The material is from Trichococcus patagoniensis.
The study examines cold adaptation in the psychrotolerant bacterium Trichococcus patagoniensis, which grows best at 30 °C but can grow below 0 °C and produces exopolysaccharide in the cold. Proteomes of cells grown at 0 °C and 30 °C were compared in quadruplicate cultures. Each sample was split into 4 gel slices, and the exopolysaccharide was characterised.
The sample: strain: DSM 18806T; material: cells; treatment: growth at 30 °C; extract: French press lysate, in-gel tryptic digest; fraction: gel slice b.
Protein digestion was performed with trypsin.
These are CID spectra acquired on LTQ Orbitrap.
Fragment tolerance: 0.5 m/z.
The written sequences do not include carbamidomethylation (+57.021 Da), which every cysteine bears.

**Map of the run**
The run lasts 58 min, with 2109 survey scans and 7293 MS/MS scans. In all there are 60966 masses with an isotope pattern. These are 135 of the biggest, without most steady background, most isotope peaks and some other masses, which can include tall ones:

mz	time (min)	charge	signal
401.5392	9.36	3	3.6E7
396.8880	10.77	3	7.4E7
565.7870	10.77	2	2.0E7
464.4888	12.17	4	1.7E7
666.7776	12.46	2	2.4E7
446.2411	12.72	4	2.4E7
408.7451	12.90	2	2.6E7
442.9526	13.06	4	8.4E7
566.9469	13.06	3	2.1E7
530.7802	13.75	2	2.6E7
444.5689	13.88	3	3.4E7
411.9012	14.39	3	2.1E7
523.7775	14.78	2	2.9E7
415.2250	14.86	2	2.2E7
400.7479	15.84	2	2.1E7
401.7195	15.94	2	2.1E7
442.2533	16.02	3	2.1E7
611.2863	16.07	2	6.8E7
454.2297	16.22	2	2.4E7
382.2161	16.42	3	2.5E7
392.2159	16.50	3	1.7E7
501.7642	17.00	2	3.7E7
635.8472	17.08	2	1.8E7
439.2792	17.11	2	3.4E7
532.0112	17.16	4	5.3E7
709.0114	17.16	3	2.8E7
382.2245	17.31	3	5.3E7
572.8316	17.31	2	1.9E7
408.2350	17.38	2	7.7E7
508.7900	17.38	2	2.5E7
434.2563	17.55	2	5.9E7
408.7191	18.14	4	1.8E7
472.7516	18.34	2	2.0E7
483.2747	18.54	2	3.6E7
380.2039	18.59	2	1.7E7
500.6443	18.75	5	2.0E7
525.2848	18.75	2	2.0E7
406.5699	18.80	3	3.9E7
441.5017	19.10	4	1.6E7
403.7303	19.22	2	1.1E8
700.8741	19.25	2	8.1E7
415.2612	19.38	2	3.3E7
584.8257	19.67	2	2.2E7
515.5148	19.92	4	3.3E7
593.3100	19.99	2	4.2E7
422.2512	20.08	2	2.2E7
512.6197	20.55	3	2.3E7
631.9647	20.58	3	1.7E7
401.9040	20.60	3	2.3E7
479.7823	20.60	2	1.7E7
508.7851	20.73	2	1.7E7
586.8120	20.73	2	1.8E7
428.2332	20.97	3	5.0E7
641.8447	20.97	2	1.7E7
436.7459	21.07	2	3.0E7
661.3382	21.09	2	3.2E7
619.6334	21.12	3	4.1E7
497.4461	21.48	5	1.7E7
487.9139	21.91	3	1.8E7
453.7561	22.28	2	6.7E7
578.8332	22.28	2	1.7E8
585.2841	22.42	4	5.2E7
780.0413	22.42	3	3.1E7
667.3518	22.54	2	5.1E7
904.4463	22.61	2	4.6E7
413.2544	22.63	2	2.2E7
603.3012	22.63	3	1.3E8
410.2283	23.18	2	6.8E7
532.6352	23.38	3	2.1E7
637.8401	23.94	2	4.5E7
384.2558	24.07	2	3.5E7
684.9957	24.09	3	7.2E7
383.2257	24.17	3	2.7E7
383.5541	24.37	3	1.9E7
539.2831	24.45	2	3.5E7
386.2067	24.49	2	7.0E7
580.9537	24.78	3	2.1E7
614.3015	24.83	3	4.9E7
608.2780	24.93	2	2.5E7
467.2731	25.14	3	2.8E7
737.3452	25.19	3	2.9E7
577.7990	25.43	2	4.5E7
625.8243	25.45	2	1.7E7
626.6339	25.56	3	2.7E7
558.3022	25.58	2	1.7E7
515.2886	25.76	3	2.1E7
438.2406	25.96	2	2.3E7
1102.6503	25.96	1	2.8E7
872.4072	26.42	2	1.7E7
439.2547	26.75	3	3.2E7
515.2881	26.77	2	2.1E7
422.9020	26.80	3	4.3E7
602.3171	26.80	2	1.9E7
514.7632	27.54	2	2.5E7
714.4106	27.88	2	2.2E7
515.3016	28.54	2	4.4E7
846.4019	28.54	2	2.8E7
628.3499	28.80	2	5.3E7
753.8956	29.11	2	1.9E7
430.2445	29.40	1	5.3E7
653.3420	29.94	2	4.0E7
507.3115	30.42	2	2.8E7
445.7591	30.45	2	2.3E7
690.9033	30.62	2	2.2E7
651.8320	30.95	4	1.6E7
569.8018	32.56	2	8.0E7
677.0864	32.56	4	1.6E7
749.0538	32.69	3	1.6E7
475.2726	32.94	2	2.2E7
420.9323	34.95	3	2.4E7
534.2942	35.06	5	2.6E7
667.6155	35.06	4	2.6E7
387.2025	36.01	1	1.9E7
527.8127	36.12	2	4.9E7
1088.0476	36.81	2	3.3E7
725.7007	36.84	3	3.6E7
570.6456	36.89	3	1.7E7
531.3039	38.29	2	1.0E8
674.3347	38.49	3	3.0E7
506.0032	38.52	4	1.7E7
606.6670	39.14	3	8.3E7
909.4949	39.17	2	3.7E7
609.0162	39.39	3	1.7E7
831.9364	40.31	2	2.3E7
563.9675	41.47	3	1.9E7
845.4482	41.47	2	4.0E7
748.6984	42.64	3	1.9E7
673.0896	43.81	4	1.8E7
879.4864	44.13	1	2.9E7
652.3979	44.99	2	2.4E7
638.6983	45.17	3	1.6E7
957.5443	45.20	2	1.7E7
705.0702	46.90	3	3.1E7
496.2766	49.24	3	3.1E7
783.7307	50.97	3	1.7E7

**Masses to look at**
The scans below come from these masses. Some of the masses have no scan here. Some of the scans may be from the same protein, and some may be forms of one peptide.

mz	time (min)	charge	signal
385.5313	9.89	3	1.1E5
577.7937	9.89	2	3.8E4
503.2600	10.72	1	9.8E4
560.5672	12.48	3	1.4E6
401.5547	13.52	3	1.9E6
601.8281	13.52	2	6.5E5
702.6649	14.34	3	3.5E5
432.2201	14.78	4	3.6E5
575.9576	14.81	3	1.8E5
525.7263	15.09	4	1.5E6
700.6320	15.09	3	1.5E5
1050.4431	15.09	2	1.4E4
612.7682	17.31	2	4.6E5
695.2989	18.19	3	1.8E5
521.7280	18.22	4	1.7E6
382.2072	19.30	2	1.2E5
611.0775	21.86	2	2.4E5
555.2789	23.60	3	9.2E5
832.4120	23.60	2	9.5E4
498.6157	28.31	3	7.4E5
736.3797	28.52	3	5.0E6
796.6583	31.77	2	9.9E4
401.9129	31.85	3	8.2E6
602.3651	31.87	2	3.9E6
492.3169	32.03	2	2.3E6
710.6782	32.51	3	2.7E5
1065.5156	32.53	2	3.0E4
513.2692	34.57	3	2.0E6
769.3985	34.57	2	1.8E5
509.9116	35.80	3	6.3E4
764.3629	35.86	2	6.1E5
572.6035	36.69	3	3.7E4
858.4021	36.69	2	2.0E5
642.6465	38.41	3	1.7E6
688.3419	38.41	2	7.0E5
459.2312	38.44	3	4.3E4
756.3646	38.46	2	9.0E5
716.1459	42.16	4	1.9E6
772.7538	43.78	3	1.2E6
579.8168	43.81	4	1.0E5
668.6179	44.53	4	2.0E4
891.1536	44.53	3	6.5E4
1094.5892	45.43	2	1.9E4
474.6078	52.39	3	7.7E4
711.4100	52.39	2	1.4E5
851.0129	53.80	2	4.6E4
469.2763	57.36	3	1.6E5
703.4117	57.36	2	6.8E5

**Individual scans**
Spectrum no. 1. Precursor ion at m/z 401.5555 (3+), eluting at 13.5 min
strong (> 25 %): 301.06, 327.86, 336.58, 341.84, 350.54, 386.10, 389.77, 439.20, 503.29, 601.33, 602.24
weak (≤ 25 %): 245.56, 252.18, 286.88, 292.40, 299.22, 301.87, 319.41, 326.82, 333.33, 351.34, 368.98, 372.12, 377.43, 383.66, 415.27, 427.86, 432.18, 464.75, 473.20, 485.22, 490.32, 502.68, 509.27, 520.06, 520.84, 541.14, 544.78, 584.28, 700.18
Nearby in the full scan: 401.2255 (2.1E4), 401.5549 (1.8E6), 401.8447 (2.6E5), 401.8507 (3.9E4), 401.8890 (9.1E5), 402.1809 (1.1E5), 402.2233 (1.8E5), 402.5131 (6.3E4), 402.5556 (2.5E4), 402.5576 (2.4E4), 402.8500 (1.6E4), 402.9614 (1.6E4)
Peptide call: SRNDQVATALK, probability 90%
Protein: Argininosuccinate lyase (argH, A0A2T5IPF2)
Peak annotations: 252.18 y_5(2+) | 301.06 b_5(2+) | 350.54 b_6(2+) | 386.10 b_7(2+) | 432.18 y_4 | 473.20 b_4 | 485.22 y_5-H2O | 503.29 y_5 | 601.33 b_5 | 700.18 b_6

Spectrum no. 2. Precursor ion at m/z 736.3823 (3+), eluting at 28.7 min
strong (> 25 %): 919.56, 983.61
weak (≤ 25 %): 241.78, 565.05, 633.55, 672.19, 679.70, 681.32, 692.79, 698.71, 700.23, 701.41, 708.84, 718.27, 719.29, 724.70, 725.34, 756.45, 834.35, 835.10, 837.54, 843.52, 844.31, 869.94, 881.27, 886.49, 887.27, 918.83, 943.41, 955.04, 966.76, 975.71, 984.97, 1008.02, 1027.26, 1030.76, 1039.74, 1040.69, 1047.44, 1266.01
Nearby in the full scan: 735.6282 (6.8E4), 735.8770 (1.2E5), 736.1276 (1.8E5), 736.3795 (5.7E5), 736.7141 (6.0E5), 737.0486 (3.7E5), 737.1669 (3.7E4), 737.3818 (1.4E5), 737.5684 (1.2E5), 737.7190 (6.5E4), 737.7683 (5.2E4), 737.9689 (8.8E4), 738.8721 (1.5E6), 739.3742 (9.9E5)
Peptide call: IQGAVAGVMISASHNPAGDNGIK, probability 90%
Protein: Phosphoglucosamine mutase (glmM, A0A2T5INY0)
Peak annotations: 692.79 y_22-H2O(3+) | 698.71 y_22(3+) | 834.35 y_17(2+) | 869.94 y_18(2+) | 919.56 y_19(2+) | 955.04 y_20(2+) | 983.61 y_21(2+) | 1047.44 y_22(2+)

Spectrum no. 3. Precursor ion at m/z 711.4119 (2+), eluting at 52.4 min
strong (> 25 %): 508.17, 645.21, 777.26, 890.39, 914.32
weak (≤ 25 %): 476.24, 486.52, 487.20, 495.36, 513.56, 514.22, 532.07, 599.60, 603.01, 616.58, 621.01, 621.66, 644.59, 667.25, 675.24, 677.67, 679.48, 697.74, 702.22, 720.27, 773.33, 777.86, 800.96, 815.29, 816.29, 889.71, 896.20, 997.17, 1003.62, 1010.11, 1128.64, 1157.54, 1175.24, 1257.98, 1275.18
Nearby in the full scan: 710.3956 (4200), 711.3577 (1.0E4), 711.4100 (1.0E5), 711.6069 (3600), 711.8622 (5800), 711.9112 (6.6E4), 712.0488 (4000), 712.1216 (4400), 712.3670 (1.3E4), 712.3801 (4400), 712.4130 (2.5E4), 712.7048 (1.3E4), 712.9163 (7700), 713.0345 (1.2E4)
Peptide call: VFGDLIGVLTLM(+15.99)K, probability 99%
Protein: Argininosuccinate lyase (argH, A0A2T5IPF2)
Peak annotations: 508.17 y_4 | 514.22 b_5-H2O | 532.07 b_5 | 621.01 y_5 | 645.21 b_6 | 720.27 y_6 | 773.33 a_8 | 777.26 y_7 | 800.96 b_8 | 890.39 y_8 | 914.32 b_9 | 1003.62 y_9 | 1128.64 b_11 | 1157.54 y_11-H2O | 1175.24 y_11

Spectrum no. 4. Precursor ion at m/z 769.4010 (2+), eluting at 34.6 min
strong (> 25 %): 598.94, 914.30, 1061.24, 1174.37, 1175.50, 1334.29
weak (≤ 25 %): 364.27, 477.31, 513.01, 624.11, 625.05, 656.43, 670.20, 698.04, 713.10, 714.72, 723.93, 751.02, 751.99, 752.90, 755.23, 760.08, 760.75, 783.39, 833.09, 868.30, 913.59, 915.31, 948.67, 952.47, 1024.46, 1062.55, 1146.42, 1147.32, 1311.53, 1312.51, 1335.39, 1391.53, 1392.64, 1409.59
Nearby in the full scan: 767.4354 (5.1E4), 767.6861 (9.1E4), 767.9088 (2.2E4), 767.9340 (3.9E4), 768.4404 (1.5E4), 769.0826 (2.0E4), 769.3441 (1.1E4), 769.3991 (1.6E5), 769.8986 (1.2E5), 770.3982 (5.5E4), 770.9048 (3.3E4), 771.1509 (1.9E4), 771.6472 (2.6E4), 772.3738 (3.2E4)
Peptide call: IIDGDRIMFICGK, probability 99%
Protein: Phosphoglucosamine mutase (glmM, A0A2T5INY0)
Peak annotations: 364.27 y_3 | 477.31 y_4 | 598.94 y_10(2+) | 624.11 y_5 | 625.05 y_5 iso1 | 656.43 y_11(2+) | 670.20 b_6 | 713.10 y_12(2+) | 755.23 y_6 | 783.39 b_7 | 868.30 y_7 | 914.30 b_8 | 915.31 b_8 iso1 | 1024.46 y_8 | 1061.24 b_9 | 1146.42 a_10 | 1174.37 b_10 | 1175.50 b_10 iso1 | 1311.53 y_11 | 1312.51 y_11 iso1 | 1334.29 b_11 | 1335.39 b_11 iso1 | 1391.53 b_12 | 1392.64 b_12 iso1

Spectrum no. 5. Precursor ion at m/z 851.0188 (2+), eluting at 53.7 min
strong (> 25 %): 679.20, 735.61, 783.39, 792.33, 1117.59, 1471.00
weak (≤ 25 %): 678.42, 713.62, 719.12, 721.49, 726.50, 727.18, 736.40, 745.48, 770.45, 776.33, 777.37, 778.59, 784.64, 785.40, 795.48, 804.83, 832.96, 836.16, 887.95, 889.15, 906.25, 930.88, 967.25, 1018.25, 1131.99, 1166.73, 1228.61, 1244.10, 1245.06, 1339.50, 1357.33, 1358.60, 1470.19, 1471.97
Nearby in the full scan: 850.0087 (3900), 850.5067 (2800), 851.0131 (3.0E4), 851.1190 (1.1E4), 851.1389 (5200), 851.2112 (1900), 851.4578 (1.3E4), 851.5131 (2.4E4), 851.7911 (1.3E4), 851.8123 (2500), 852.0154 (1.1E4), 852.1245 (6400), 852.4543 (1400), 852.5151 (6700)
Peptide call: TLLENYATPIKIILV, probability 90%
Protein: Uncharacterized protein (C8U37_102147, A0A2T5IQE3)
Peak annotations: 678.42 y_12-H2O(2+) | 679.20 b_12(2+) | 792.33 b_14(2+) | 795.48 y_7 | 889.15 b_8-NH3 | 906.25 b_8 | 1339.50 b_12-H2O | 1471.00 b_13 | 1471.97 b_13 iso1

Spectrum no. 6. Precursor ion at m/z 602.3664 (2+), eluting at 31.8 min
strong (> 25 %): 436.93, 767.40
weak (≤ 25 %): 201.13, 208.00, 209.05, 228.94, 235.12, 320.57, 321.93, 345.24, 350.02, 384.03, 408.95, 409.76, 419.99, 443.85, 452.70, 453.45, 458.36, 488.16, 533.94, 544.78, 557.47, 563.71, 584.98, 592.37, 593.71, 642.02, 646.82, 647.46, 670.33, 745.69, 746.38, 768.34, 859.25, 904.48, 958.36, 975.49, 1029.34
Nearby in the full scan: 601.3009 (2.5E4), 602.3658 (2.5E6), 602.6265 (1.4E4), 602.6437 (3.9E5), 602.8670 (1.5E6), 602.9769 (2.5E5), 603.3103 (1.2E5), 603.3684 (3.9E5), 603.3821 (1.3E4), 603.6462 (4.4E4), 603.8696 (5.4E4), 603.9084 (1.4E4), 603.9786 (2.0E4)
Peptide call: DIAHPLVLVAR, probability 99%
Protein: Phosphoglucosamine mutase (glmM, A0A2T5INY0)
Peak annotations: 408.95 a_4 | 436.93 b_4 | 452.70 y_8(2+) | 458.36 y_4 | 488.16 y_9(2+) | 544.78 y_10(2+) | 557.47 y_5 | 670.33 y_6 | 746.38 b_7 | 767.40 y_7 | 768.34 y_7 iso1 | 859.25 b_8 | 904.48 y_8 | 975.49 y_9

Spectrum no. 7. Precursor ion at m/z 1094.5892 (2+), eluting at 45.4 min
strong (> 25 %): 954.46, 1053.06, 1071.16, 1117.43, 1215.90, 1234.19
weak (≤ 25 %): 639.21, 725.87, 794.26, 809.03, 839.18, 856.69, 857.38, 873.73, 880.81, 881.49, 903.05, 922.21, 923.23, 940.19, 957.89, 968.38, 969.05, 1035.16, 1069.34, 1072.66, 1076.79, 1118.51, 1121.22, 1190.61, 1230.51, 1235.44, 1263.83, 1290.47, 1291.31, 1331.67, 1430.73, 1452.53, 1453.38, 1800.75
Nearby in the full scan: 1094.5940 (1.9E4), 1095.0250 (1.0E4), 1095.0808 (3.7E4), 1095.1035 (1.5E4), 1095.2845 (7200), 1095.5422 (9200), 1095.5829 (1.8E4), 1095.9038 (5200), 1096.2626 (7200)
Peptide call: LSELADEVTLYPQELVNVR, probability 90%
Protein: Phosphoglucosamine mutase (glmM, A0A2T5INY0)
Peak annotations: 857.38 y_7 or b_8 | 940.19 b_9-H2O | 954.46 y_8 | 1071.16 b_10 | 1117.43 y_9 | 1118.51 y_9 iso1 | 1230.51 y_10 | 1234.19 b_11 | 1331.67 y_11 or b_12 | 1430.73 y_12 | 1800.75 b_16

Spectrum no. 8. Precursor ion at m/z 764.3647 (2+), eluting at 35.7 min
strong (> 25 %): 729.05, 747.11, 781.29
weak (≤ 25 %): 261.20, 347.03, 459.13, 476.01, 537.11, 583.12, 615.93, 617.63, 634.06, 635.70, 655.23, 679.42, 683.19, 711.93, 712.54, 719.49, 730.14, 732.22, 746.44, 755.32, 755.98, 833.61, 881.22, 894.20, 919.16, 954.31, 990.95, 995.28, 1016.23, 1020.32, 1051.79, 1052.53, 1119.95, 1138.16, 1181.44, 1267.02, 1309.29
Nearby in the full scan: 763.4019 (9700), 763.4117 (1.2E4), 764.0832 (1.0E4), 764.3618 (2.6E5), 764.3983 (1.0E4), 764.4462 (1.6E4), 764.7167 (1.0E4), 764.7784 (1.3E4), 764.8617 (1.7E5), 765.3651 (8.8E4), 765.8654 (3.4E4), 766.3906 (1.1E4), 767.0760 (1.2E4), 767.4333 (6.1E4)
Peptide call: AM(+15.99)QEGTIPFFENK, probability 99%
Protein: Uncharacterized protein (C8U37_102147, A0A2T5IQE3)
Peak annotations: 261.20 y_2 | 347.03 b_3 | 459.13 b_4-NH3 | 476.01 b_4 | 537.11 y_4 | 615.93 b_6-H2O | 634.06 b_6 | 655.23 y_11(2+) | 729.05 y_12(2+) or b_7-H2O | 747.11 b_7 | 755.32 precursor-H2O(2+) | 781.29 y_6 | 894.20 y_7 | 995.28 y_8 | 1052.53 y_9 | 1138.16 b_10 | 1181.44 y_10 | 1309.29 y_11

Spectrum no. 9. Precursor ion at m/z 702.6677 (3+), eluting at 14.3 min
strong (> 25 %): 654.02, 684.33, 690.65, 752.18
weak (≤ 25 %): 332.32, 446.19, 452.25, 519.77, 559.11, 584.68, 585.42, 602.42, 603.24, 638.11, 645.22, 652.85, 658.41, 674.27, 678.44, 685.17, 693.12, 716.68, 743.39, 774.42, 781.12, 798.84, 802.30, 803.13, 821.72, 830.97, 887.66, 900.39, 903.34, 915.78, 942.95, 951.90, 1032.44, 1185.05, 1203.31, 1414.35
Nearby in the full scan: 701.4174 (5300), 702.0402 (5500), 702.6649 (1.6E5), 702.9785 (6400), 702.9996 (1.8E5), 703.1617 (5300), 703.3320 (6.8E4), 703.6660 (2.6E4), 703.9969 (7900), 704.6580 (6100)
Peptide call: EKDTEPVTSSETQDINQGK, probability 99%
Protein: Putative Zn-dependent peptidase (C8U37_10732, A0A2T5ILG3)
Peak annotations: 332.32 y_3 | 446.19 y_4 | 452.25 y_8(2+) | 602.42 b_11(2+) | 603.24 b_5 | 645.22 y_12-H2O(2+) | 652.85 b_12(2+) | 674.27 y_6 | 716.68 b_13(2+) | 743.39 y_14-H2O(2+) | 752.18 y_14(2+) | 774.42 b_14(2+) | 802.30 y_7 | 803.13 y_7 iso1 | 830.97 b_15(2+) | 887.66 b_16(2+) | 900.39 b_8 | 903.34 y_8 | 915.78 y_17-H2O(2+) | 942.95 b_17-H2O(2+) | 951.90 b_17(2+) | 1032.44 y_9

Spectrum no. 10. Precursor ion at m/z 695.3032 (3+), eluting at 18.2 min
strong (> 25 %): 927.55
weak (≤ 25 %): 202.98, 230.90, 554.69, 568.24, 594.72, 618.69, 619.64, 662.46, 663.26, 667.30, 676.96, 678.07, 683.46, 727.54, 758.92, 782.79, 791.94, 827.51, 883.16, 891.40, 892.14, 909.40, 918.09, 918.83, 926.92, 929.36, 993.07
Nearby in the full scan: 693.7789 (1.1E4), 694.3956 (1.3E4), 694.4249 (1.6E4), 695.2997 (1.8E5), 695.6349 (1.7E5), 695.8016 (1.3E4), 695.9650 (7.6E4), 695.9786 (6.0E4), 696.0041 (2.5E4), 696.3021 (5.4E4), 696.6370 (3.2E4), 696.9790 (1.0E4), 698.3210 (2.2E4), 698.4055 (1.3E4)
Peptide call: VMAEAETDEKCHDYVMR, probability 99%
Protein: Phosphoglucosamine mutase (glmM, A0A2T5INY0)
Peak annotations: 554.69 y_8(2+) | 618.69 y_15(3+) | 662.46 y_16(3+) | 676.96 y_10(2+) | 727.54 y_11(2+) | 758.92 b_13(2+) | 791.94 y_12(2+) | 827.51 y_13(2+) | 892.14 y_14(2+) | 927.55 y_15(2+) | 993.07 y_16(2+)

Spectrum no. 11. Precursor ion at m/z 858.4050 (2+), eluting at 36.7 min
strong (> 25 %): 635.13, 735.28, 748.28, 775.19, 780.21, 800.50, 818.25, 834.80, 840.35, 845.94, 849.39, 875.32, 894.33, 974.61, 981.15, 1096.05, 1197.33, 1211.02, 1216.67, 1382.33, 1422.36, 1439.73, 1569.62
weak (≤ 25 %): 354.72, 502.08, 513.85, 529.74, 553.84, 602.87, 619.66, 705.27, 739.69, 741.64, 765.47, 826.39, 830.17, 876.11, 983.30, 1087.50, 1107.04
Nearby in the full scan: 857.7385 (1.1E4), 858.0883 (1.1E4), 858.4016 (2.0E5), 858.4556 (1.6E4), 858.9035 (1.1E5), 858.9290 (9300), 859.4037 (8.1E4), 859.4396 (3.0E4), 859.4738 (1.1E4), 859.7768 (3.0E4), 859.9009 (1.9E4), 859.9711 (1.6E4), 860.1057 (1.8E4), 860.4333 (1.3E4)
Peptide call: GYLNATDCADFLVEK, probability 99%
Protein: Argininosuccinate lyase (argH, A0A2T5IPF2)
Peak annotations: 502.08 b_5-NH3 | 602.87 b_6-NH3 | 635.13 y_5 | 735.28 b_7 | 748.28 y_13(2+) | 830.17 y_14(2+) | 849.39 precursor-H2O(2+) | 981.15 y_8 | 1096.05 y_9 | 1197.33 y_10 | 1382.33 y_12 | 1422.36 b_13-H2O | 1569.62 b_14

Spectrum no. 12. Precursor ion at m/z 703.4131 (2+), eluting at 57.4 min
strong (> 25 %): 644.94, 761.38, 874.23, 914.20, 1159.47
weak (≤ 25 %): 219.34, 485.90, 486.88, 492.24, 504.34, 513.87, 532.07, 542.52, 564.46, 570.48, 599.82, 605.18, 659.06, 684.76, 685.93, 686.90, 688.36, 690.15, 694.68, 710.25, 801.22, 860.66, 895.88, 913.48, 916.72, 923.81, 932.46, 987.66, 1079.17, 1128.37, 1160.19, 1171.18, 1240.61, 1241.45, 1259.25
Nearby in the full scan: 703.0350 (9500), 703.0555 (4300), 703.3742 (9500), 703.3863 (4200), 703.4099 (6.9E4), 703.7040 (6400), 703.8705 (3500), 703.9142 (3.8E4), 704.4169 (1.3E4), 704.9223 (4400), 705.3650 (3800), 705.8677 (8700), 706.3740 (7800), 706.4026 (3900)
Compared with scan 3, this peptide measures about 16.00 Da lighter. Shared peaks include scan 3's b_5, b_8, b_9 and b_11. Shifted by that mass: that scan's y_4 to 492.24, y_5 to 605.18, y_7 to 761.38, y_8 to 874.23, y_11 to 1159.47.
Peptide call: VFGDLIGVLTLMK, probability 99%
Protein: Argininosuccinate lyase (argH, A0A2T5IPF2)
Peak annotations: 492.24 y_4 | 513.87 b_5-H2O | 532.07 b_5 | 605.18 y_5 | 644.94 b_6 or y_12-H2O(2+) | 761.38 y_7 | 801.22 b_8 | 874.23 y_8 | 914.20 b_9 | 1128.37 b_11 | 1159.47 y_11 | 1241.45 b_12-H2O | 1259.25 b_12

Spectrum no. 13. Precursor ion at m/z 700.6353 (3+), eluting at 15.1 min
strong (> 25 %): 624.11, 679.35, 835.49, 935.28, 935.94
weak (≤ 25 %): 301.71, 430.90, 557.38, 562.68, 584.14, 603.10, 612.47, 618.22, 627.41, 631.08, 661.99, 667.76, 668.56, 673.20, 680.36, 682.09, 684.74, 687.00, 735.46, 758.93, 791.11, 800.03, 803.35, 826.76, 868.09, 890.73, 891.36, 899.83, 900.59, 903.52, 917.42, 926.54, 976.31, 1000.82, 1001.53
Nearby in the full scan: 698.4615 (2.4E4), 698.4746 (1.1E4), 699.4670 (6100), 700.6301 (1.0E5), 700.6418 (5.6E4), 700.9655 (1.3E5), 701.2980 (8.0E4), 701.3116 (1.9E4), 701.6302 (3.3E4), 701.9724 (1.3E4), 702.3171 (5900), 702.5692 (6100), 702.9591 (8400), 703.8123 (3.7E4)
Relative to scan 10, the neutral mass is about 16.00 Da heavier. The peaks in common include scan 10's b_13(2+). Shifted by that mass, divided by the ion's charge: scan 10's y_8(2+) to 562.68, y_10(2+) to 684.74, y_11(2+) to 735.46, y_12(2+) to 800.03, y_13(2+) to 835.49.
Peptide call: VMAEAETDEKCHDYVM(+15.99)R, probability 99%
Protein: Phosphoglucosamine mutase (glmM, A0A2T5INY0)
Peak annotations: 562.68 y_8(2+) | 584.14 y_4 | 627.41 y_9(2+) | 631.08 b_6 | 667.76 y_16(3+) | 684.74 y_10(2+) | 735.46 y_11(2+) | 758.93 b_13(2+) | 800.03 y_12(2+) | 835.49 y_13(2+) | 899.83 y_14(2+) | 926.54 y_15-H2O(2+) | 935.28 y_15(2+) | 976.31 b_9 | 1000.82 y_16(2+)

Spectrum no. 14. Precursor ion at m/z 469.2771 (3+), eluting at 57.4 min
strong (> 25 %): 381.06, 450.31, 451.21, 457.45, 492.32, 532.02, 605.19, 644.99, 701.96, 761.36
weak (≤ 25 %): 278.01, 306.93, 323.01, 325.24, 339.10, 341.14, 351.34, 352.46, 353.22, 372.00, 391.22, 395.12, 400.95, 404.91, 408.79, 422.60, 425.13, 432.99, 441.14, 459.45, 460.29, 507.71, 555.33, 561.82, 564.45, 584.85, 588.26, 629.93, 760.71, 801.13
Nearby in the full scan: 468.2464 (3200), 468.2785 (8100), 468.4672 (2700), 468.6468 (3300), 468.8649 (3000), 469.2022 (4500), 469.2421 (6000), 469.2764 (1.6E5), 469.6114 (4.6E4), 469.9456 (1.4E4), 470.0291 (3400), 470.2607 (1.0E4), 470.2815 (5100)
Same neutral mass as scan 12, in a different charge state and at about the same time. Recurring here: scan 12's b_5, b_8, y_4, y_5 and y_7.
Peptide call: VFGDLIGVLTLMK, probability 99%
Protein: Argininosuccinate lyase (argH, A0A2T5IPF2)
Peak annotations: 278.01 y_2 | 323.01 b_6(2+) | 372.00 y_7-H2O(2+) | 381.06 y_7(2+) | 391.22 y_3 | 400.95 b_4-H2O or b_8(2+) | 457.45 b_9(2+) | 492.32 y_4 | 532.02 b_5 | 588.26 y_5-NH3 | 605.19 y_5 | 701.96 b_7 | 761.36 y_7 | 801.13 b_8

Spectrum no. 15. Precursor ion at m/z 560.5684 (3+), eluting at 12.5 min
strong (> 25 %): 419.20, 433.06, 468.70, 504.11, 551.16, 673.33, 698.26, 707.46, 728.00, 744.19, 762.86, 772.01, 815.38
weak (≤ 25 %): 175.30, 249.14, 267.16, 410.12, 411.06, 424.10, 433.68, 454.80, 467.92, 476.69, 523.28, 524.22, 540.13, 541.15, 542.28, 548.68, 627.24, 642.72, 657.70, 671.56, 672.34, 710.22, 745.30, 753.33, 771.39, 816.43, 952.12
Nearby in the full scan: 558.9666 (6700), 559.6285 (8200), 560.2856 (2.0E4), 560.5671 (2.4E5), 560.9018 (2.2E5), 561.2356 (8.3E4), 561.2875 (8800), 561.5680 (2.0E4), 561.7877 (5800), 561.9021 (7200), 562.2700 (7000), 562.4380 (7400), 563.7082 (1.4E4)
Peptide call: HEEACTHAADGYYR, probability 99%
Protein: Tartronate-semialdehyde synthase (C8U37_12138, A0A2T5ICS6)
Peak annotations: 175.30 y_1 | 249.14 b_2-H2O | 267.16 b_2 | 424.10 b_7-H2O(2+) | 433.06 b_7(2+) | 467.92 y_8-H2O(2+) | 468.70 b_8(2+) | 476.69 y_8(2+) | 504.11 b_9(2+) | 540.13 y_4-H2O | 541.15 y_4-NH3 | 627.24 b_5 | 642.72 y_11(2+) | 673.33 y_5 | 698.26 y_12-H2O(2+) | 707.46 y_12(2+) | 710.22 b_6-H2O | 744.19 y_6 | 745.30 y_6 iso1 | 753.33 b_13(2+) | 762.86 y_13-H2O(2+) | 772.01 y_13(2+) | 815.38 y_7 | 816.43 y_7 iso1

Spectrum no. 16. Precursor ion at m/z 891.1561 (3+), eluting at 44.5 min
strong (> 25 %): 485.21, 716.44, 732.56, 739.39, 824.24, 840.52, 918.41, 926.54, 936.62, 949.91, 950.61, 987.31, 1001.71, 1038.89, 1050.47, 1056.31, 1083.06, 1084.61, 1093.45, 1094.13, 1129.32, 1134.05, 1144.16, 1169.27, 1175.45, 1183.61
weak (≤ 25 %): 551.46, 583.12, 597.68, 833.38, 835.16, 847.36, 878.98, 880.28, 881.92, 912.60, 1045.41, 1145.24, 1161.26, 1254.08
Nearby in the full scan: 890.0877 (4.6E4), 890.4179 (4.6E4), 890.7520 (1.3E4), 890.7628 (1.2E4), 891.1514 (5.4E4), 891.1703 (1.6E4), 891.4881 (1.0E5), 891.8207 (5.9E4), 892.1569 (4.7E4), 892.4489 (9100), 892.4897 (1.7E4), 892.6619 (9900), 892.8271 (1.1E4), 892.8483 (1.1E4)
Peptide call: KYLPSGGAGTLGFDIPGAIGASVGAPGIK, probability 90%
Protein: Tartronate-semialdehyde synthase (C8U37_12138, A0A2T5ICS6)
Peak annotations: 485.21 y_5 | 597.68 y_14(2+) | 739.39 b_15(2+) | 949.91 y_21(2+) | 1045.41 b_11 | 1084.61 b_12-H2O | 1094.13 b_24(2+) | 1134.05 y_26(2+) | 1169.27 b_26-H2O(2+) | 1254.08 b_28-H2O(2+)

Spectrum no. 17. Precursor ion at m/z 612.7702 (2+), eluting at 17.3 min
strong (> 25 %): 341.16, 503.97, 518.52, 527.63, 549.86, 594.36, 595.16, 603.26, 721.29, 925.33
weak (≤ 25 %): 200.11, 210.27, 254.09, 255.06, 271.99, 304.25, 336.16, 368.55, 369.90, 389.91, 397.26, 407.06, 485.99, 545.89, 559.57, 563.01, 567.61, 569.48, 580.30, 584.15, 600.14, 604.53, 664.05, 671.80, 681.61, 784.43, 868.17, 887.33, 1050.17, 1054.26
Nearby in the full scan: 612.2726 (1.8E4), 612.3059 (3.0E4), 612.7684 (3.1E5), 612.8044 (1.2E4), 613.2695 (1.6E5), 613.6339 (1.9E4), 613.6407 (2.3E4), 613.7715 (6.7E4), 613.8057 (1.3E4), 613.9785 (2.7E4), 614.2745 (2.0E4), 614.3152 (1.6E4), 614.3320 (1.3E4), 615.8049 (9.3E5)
Peptide call: VAEGFGCEAER, probability 99%
Protein: Tartronate-semialdehyde synthase (C8U37_12138, A0A2T5ICS6)
Peak annotations: 271.99 a_3 | 304.25 y_2 | 485.99 b_5-H2O or y_4-H2O | 503.97 y_4 or b_5 | 527.63 y_9(2+) | 664.05 y_5 | 721.29 y_6 | 868.17 y_7 | 925.33 y_8 | 1050.17 b_10 | 1054.26 y_9

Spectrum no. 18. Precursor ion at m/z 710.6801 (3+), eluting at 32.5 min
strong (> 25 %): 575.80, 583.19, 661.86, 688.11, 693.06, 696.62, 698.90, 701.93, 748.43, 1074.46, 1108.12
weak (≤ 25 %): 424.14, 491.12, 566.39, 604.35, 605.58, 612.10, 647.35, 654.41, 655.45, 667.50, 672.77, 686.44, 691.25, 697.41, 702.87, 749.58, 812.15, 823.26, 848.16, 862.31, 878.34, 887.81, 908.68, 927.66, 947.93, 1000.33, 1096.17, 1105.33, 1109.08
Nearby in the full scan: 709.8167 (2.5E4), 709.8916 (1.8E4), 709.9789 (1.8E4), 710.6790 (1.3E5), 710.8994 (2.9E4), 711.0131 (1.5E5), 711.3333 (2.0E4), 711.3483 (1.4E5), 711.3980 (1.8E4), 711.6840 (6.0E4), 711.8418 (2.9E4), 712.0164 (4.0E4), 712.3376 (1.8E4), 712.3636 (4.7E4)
Peptide call: ASQKGYLNATDCADFLVEK, probability 90%
Protein: Argininosuccinate lyase (argH, A0A2T5IPF2)
Peak annotations: 491.12 y_8(2+) | 566.39 b_11-H2O(2+) | 655.45 b_12(2+) | 862.31 b_8 | 878.34 b_16(2+)

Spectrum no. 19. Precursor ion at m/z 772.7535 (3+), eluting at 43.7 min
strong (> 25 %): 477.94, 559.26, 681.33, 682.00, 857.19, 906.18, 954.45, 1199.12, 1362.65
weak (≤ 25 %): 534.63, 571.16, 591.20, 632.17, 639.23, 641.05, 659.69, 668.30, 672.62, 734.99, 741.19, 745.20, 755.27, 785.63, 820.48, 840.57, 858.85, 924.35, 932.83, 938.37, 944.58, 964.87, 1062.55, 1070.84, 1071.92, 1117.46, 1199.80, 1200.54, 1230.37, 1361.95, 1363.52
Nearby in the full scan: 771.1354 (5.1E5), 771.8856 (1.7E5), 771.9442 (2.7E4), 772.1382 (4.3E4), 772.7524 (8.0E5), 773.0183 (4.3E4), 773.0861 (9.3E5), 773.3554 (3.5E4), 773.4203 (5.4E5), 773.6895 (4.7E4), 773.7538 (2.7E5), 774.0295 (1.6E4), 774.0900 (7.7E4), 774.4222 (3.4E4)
Relative to scan 7, the neutral mass is about 128.07 Da heavier. The peaks in common include that scan's y_8 and y_9. Moved by the same mass: scan 7's b_11 to 1362.65 (b_12 here).
Peptide call: KLSELADEVTLYPQELVNVR, probability 90%
Protein: Phosphoglucosamine mutase (glmM, A0A2T5INY0)
Peak annotations: 477.94 y_8(2+) | 534.63 b_10-H2O(2+) | 559.26 y_9(2+) | 571.16 b_5 | 591.20 b_11-H2O(2+) | 682.00 b_12(2+) | 857.19 y_7 | 858.85 b_15(2+) | 954.45 y_8 | 964.87 b_17(2+) | 1062.55 b_19-H2O(2+) | 1071.92 b_19(2+) | 1117.46 y_9 | 1362.65 b_12 | 1363.52 b_12 iso1

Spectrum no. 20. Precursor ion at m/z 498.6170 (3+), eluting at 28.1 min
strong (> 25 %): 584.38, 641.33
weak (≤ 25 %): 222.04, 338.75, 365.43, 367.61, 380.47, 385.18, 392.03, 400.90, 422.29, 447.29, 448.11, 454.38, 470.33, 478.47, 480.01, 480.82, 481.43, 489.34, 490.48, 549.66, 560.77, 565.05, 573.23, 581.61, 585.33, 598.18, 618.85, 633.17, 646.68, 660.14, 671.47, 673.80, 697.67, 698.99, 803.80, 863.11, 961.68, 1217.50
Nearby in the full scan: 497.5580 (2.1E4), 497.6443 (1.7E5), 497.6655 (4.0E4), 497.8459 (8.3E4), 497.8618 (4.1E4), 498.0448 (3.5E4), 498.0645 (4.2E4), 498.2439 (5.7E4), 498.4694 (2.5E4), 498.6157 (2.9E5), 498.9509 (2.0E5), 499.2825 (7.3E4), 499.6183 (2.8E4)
Peptide call: VLNPEDIKPALER, probability 90%
Protein: Tartronate-semialdehyde synthase (C8U37_12138, A0A2T5ICS6)
Peak annotations: 470.33 y_4-H2O | 584.38 y_10(2+) | 641.33 y_11(2+)

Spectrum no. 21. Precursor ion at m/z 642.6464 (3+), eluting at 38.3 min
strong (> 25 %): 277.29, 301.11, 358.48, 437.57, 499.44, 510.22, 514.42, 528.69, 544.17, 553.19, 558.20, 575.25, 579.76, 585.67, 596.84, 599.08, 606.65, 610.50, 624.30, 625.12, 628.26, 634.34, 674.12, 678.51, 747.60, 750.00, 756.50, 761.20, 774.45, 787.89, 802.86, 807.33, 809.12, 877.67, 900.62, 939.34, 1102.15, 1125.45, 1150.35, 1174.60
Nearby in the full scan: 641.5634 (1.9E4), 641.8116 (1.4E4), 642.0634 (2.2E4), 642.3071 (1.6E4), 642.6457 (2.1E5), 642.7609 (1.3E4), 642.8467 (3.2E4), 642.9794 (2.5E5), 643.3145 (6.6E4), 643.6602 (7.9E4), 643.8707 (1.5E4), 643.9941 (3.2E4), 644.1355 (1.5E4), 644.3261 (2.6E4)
Peptide call: none found

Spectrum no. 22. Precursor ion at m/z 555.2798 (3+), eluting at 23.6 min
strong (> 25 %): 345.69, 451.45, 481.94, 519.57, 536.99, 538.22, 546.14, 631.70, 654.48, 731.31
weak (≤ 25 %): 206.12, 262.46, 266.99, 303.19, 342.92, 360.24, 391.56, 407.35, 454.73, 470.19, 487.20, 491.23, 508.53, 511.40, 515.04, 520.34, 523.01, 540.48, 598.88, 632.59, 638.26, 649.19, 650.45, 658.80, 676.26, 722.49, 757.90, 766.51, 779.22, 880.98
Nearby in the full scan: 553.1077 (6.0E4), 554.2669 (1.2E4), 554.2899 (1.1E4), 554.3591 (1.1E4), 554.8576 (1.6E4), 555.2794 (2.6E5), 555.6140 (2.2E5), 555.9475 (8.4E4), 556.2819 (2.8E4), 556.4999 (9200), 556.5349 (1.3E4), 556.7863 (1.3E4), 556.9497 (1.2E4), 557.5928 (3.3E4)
Peptide call: MASLYGATLHTQSQR, probability 90%
Protein: Putative Zn-dependent peptidase (C8U37_10732, A0A2T5ILG3)
Peak annotations: 303.19 y_2 | 454.73 b_9(2+) | 631.70 y_11(2+) | 638.26 b_12(2+) | 731.31 y_13(2+)

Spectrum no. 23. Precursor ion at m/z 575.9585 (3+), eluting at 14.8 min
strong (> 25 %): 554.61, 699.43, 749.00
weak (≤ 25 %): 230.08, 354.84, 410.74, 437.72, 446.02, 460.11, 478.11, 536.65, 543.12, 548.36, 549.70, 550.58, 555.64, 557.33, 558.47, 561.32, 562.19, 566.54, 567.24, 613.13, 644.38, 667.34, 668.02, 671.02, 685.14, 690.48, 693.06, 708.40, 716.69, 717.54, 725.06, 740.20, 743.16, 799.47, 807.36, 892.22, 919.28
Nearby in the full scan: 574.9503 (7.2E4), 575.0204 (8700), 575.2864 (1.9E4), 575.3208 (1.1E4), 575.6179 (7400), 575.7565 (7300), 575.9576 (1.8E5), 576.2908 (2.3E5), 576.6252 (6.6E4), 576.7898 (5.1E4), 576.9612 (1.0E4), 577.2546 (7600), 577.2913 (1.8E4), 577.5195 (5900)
Peptide call: TQVGDRYVVEEM(+15.99)RK, probability 99%
Protein: Phosphoglucosamine mutase (glmM, A0A2T5INY0)
Peak annotations: 230.08 b_2 | 410.74 b_7(2+) | 561.32 y_4-H2O | 562.19 y_4-NH3 | 671.02 y_10(2+) | 699.43 y_11(2+) | 708.40 y_5 | 740.20 y_12-H2O(2+) or y_12-NH3(2+) | 749.00 y_12(2+) | 807.36 y_6

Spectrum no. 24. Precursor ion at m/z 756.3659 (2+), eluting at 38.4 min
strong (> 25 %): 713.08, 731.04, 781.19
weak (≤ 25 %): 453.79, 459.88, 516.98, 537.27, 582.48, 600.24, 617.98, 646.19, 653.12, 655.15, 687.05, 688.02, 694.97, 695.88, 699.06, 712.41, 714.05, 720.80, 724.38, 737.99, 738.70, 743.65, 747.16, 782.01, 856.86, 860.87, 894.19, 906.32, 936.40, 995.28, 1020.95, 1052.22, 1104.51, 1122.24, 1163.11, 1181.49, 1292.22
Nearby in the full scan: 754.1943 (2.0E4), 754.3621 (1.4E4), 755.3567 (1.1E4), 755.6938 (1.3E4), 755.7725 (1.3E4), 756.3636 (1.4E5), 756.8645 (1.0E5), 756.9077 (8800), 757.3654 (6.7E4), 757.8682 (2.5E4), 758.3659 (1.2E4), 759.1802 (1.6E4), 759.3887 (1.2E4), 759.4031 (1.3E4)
Relative to scan 8, this peptide measures about 16.00 Da lighter. The peaks in common include that scan's y_6, y_7, y_8, y_9 and y_11(2+). Shifted by that mass: scan 8's b_4 to 459.88, b_6 to 617.98, b_7 to 731.04, b_10 to 1122.24.
Peptide call: AMQEGTIPFFENK, probability 99%
Protein: Uncharacterized protein (C8U37_102147, A0A2T5IQE3)
Peak annotations: 459.88 b_4 | 516.98 b_5 | 617.98 b_6 | 646.19 y_11-H2O(2+) | 655.15 y_11(2+) | 713.08 b_7-H2O | 720.80 y_12(2+) | 731.04 b_7 | 747.16 precursor-H2O(2+) | 781.19 y_6 | 782.01 y_6 iso1 | 894.19 y_7 | 995.28 y_8 | 1052.22 y_9 | 1122.24 b_10

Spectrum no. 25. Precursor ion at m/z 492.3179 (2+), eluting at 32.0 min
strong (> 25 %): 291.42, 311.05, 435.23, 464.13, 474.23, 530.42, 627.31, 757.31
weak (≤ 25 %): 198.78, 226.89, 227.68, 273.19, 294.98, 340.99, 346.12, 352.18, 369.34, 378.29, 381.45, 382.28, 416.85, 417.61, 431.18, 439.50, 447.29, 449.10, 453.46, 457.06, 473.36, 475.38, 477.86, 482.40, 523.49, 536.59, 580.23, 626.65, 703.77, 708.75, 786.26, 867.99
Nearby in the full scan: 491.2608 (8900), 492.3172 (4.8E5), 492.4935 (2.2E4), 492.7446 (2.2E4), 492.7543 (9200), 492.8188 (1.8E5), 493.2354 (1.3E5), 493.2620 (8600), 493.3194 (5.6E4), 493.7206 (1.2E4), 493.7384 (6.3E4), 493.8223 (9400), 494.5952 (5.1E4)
Peptide call: ILNILAAQK, probability 95%
Protein: Putative Zn-dependent peptidase (C8U37_10732, A0A2T5ILG3)
Peak annotations: 226.89 b_2 | 340.99 b_3 | 346.12 y_3 | 530.42 y_5 | 757.31 y_7

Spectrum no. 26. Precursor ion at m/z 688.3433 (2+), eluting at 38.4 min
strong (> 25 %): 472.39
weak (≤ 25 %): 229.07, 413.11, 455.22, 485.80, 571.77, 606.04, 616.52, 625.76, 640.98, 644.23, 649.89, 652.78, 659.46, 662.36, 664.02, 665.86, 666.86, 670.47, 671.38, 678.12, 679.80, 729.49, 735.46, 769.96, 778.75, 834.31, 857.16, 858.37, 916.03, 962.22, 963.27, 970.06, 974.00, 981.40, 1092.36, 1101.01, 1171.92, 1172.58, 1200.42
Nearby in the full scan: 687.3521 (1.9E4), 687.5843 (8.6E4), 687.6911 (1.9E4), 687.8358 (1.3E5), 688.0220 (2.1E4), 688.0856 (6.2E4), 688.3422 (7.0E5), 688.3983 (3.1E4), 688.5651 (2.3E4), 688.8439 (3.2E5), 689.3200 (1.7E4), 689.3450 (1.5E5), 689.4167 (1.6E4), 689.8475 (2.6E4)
Peptide call: AVIEEVEAEMAGK, probability 99%
Protein: Phosphoglucosamine mutase (glmM, A0A2T5INY0)
Peak annotations: 413.11 b_4 | 606.04 y_6 | 644.23 y_12-H2O(2+) or y_12-NH3(2+) | 652.78 y_12(2+) | 834.31 y_8 | 963.27 y_9 | 1092.36 y_10 | 1172.58 b_11

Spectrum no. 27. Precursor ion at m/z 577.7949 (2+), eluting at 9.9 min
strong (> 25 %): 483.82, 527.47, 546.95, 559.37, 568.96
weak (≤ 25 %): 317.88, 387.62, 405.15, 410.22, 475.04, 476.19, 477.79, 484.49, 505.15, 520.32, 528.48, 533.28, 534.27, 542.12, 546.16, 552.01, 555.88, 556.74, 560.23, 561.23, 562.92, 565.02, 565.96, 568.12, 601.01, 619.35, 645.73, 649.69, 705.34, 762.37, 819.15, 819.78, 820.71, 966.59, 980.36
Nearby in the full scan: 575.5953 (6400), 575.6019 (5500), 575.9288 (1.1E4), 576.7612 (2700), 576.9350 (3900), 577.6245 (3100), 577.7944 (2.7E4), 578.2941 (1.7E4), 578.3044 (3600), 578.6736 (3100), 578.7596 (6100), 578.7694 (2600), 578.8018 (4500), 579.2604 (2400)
Peptide call: TSFGGKTATER, probability 99%
Protein: Putative Zn-dependent peptidase (C8U37_10732, A0A2T5ILG3)
Peak annotations: 405.15 y_3 | 410.22 y_8(2+) | 476.19 y_4 | 483.82 y_9(2+) | 527.47 y_10(2+) | 568.96 precursor-H2O(2+) | 705.34 y_6 | 762.37 y_7 | 966.59 y_9 | 980.36 b_10

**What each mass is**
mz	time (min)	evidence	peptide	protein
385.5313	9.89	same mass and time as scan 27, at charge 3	TSFGGKTATER	Putative Zn-dependent peptidase (A0A2T5ILG3)
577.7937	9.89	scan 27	TSFGGKTATER	Putative Zn-dependent peptidase (A0A2T5ILG3)
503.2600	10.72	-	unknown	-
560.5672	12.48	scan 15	HEEACTHAADGYYR	Tartronate-semialdehyde synthase (A0A2T5ICS6)
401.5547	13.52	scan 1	SRNDQVATALK	argH
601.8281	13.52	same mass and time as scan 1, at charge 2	SRNDQVATALK	argH
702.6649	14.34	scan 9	EKDTEPVTSSETQDINQGK	Putative Zn-dependent peptidase (A0A2T5ILG3)
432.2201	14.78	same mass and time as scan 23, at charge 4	TQVGDRYVVEEM(+15.99)RK	glmM
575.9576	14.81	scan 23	TQVGDRYVVEEM(+15.99)RK	glmM
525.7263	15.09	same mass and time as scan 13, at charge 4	VMAEAETDEKCHDYVM(+15.99)R	glmM
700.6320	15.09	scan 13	VMAEAETDEKCHDYVM(+15.99)R	glmM
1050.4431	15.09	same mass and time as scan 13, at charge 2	VMAEAETDEKCHDYVM(+15.99)R	glmM
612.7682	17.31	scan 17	VAEGFGCEAER	Tartronate-semialdehyde synthase (A0A2T5ICS6)
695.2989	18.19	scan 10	VMAEAETDEKCHDYVMR	glmM
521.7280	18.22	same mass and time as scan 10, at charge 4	VMAEAETDEKCHDYVMR	glmM
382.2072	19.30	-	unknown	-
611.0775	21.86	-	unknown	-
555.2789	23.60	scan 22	MASLYGATLHTQSQR	Putative Zn-dependent peptidase (A0A2T5ILG3)
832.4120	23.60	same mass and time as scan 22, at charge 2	MASLYGATLHTQSQR	Putative Zn-dependent peptidase (A0A2T5ILG3)
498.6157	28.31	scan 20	VLNPEDIKPALER	Tartronate-semialdehyde synthase (A0A2T5ICS6)
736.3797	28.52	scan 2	IQGAVAGVMISASHNPAGDNGIK	glmM
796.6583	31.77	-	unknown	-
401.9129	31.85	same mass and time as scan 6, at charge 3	DIAHPLVLVAR	glmM
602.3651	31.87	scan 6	DIAHPLVLVAR	glmM
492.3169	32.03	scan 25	ILNILAAQK	Putative Zn-dependent peptidase (A0A2T5ILG3)
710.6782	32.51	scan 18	ASQKGYLNATDCADFLVEK	argH
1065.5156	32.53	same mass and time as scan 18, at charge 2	ASQKGYLNATDCADFLVEK	argH
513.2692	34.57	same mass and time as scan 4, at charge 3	IIDGDRIMFICGK	glmM
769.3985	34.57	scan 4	IIDGDRIMFICGK	glmM
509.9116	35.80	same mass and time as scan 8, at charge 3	AM(+15.99)QEGTIPFFENK	Uncharacterized protein (A0A2T5IQE3)
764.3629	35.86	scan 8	AM(+15.99)QEGTIPFFENK	Uncharacterized protein (A0A2T5IQE3)
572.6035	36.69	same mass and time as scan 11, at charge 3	GYLNATDCADFLVEK	argH
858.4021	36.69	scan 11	GYLNATDCADFLVEK	argH
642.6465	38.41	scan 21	unknown	-
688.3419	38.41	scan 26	AVIEEVEAEMAGK	glmM
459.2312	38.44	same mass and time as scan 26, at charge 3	AVIEEVEAEMAGK	glmM
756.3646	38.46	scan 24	AMQEGTIPFFENK	Uncharacterized protein (A0A2T5IQE3)
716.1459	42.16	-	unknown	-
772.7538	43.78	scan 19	KLSELADEVTLYPQELVNVR	glmM
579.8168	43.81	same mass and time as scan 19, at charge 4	KLSELADEVTLYPQELVNVR	glmM
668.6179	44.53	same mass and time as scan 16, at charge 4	KYLPSGGAGTLGFDIPGAIGASVGAPGIK	Tartronate-semialdehyde synthase (A0A2T5ICS6)
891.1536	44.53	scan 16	KYLPSGGAGTLGFDIPGAIGASVGAPGIK	Tartronate-semialdehyde synthase (A0A2T5ICS6)
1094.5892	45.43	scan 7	LSELADEVTLYPQELVNVR	glmM
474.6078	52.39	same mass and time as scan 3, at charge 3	VFGDLIGVLTLM(+15.99)K	argH
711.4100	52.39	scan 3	VFGDLIGVLTLM(+15.99)K	argH
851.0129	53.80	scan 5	TLLENYATPIKIILV	Uncharacterized protein (A0A2T5IQE3)
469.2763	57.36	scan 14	VFGDLIGVLTLMK	argH
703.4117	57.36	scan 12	VFGDLIGVLTLMK	argH

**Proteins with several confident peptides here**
- Scans 1, 3, 11, 12, 14 and 18: 4 peptides of Argininosuccinate lyase (argH, A0A2T5IPF2). These scans cover residues 107-117, 299-311 and 359-377 of its 463 residues.
- Scans 2, 4, 6, 7, 10, 13, 19, 23 and 26: 8 peptides of Phosphoglucosamine mutase (glmM, A0A2T5INY0). These scans cover residues 40-50, 91-113, 258-270, 307-320, 361-380, 395-407 and 423-439 of its 450 residues.
- Scans 5, 8 and 24: 2 peptides of Uncharacterized protein (C8U37_102147, A0A2T5IQE3). These scans cover residues 167-179 and 341-355 of its 355 residues.
- Scans 9, 22, 25 and 27: 4 peptides of Putative Zn-dependent peptidase (C8U37_10732, A0A2T5ILG3). These scans cover residues 30-40, 64-78, 211-219 and 235-253 of its 422 residues.
- Scans 15, 16, 17 and 20: 4 peptides of Tartronate-semialdehyde synthase (C8U37_12138, A0A2T5ICS6). These scans cover residues 47-60, 403-431 and 499-522 of its 555 residues.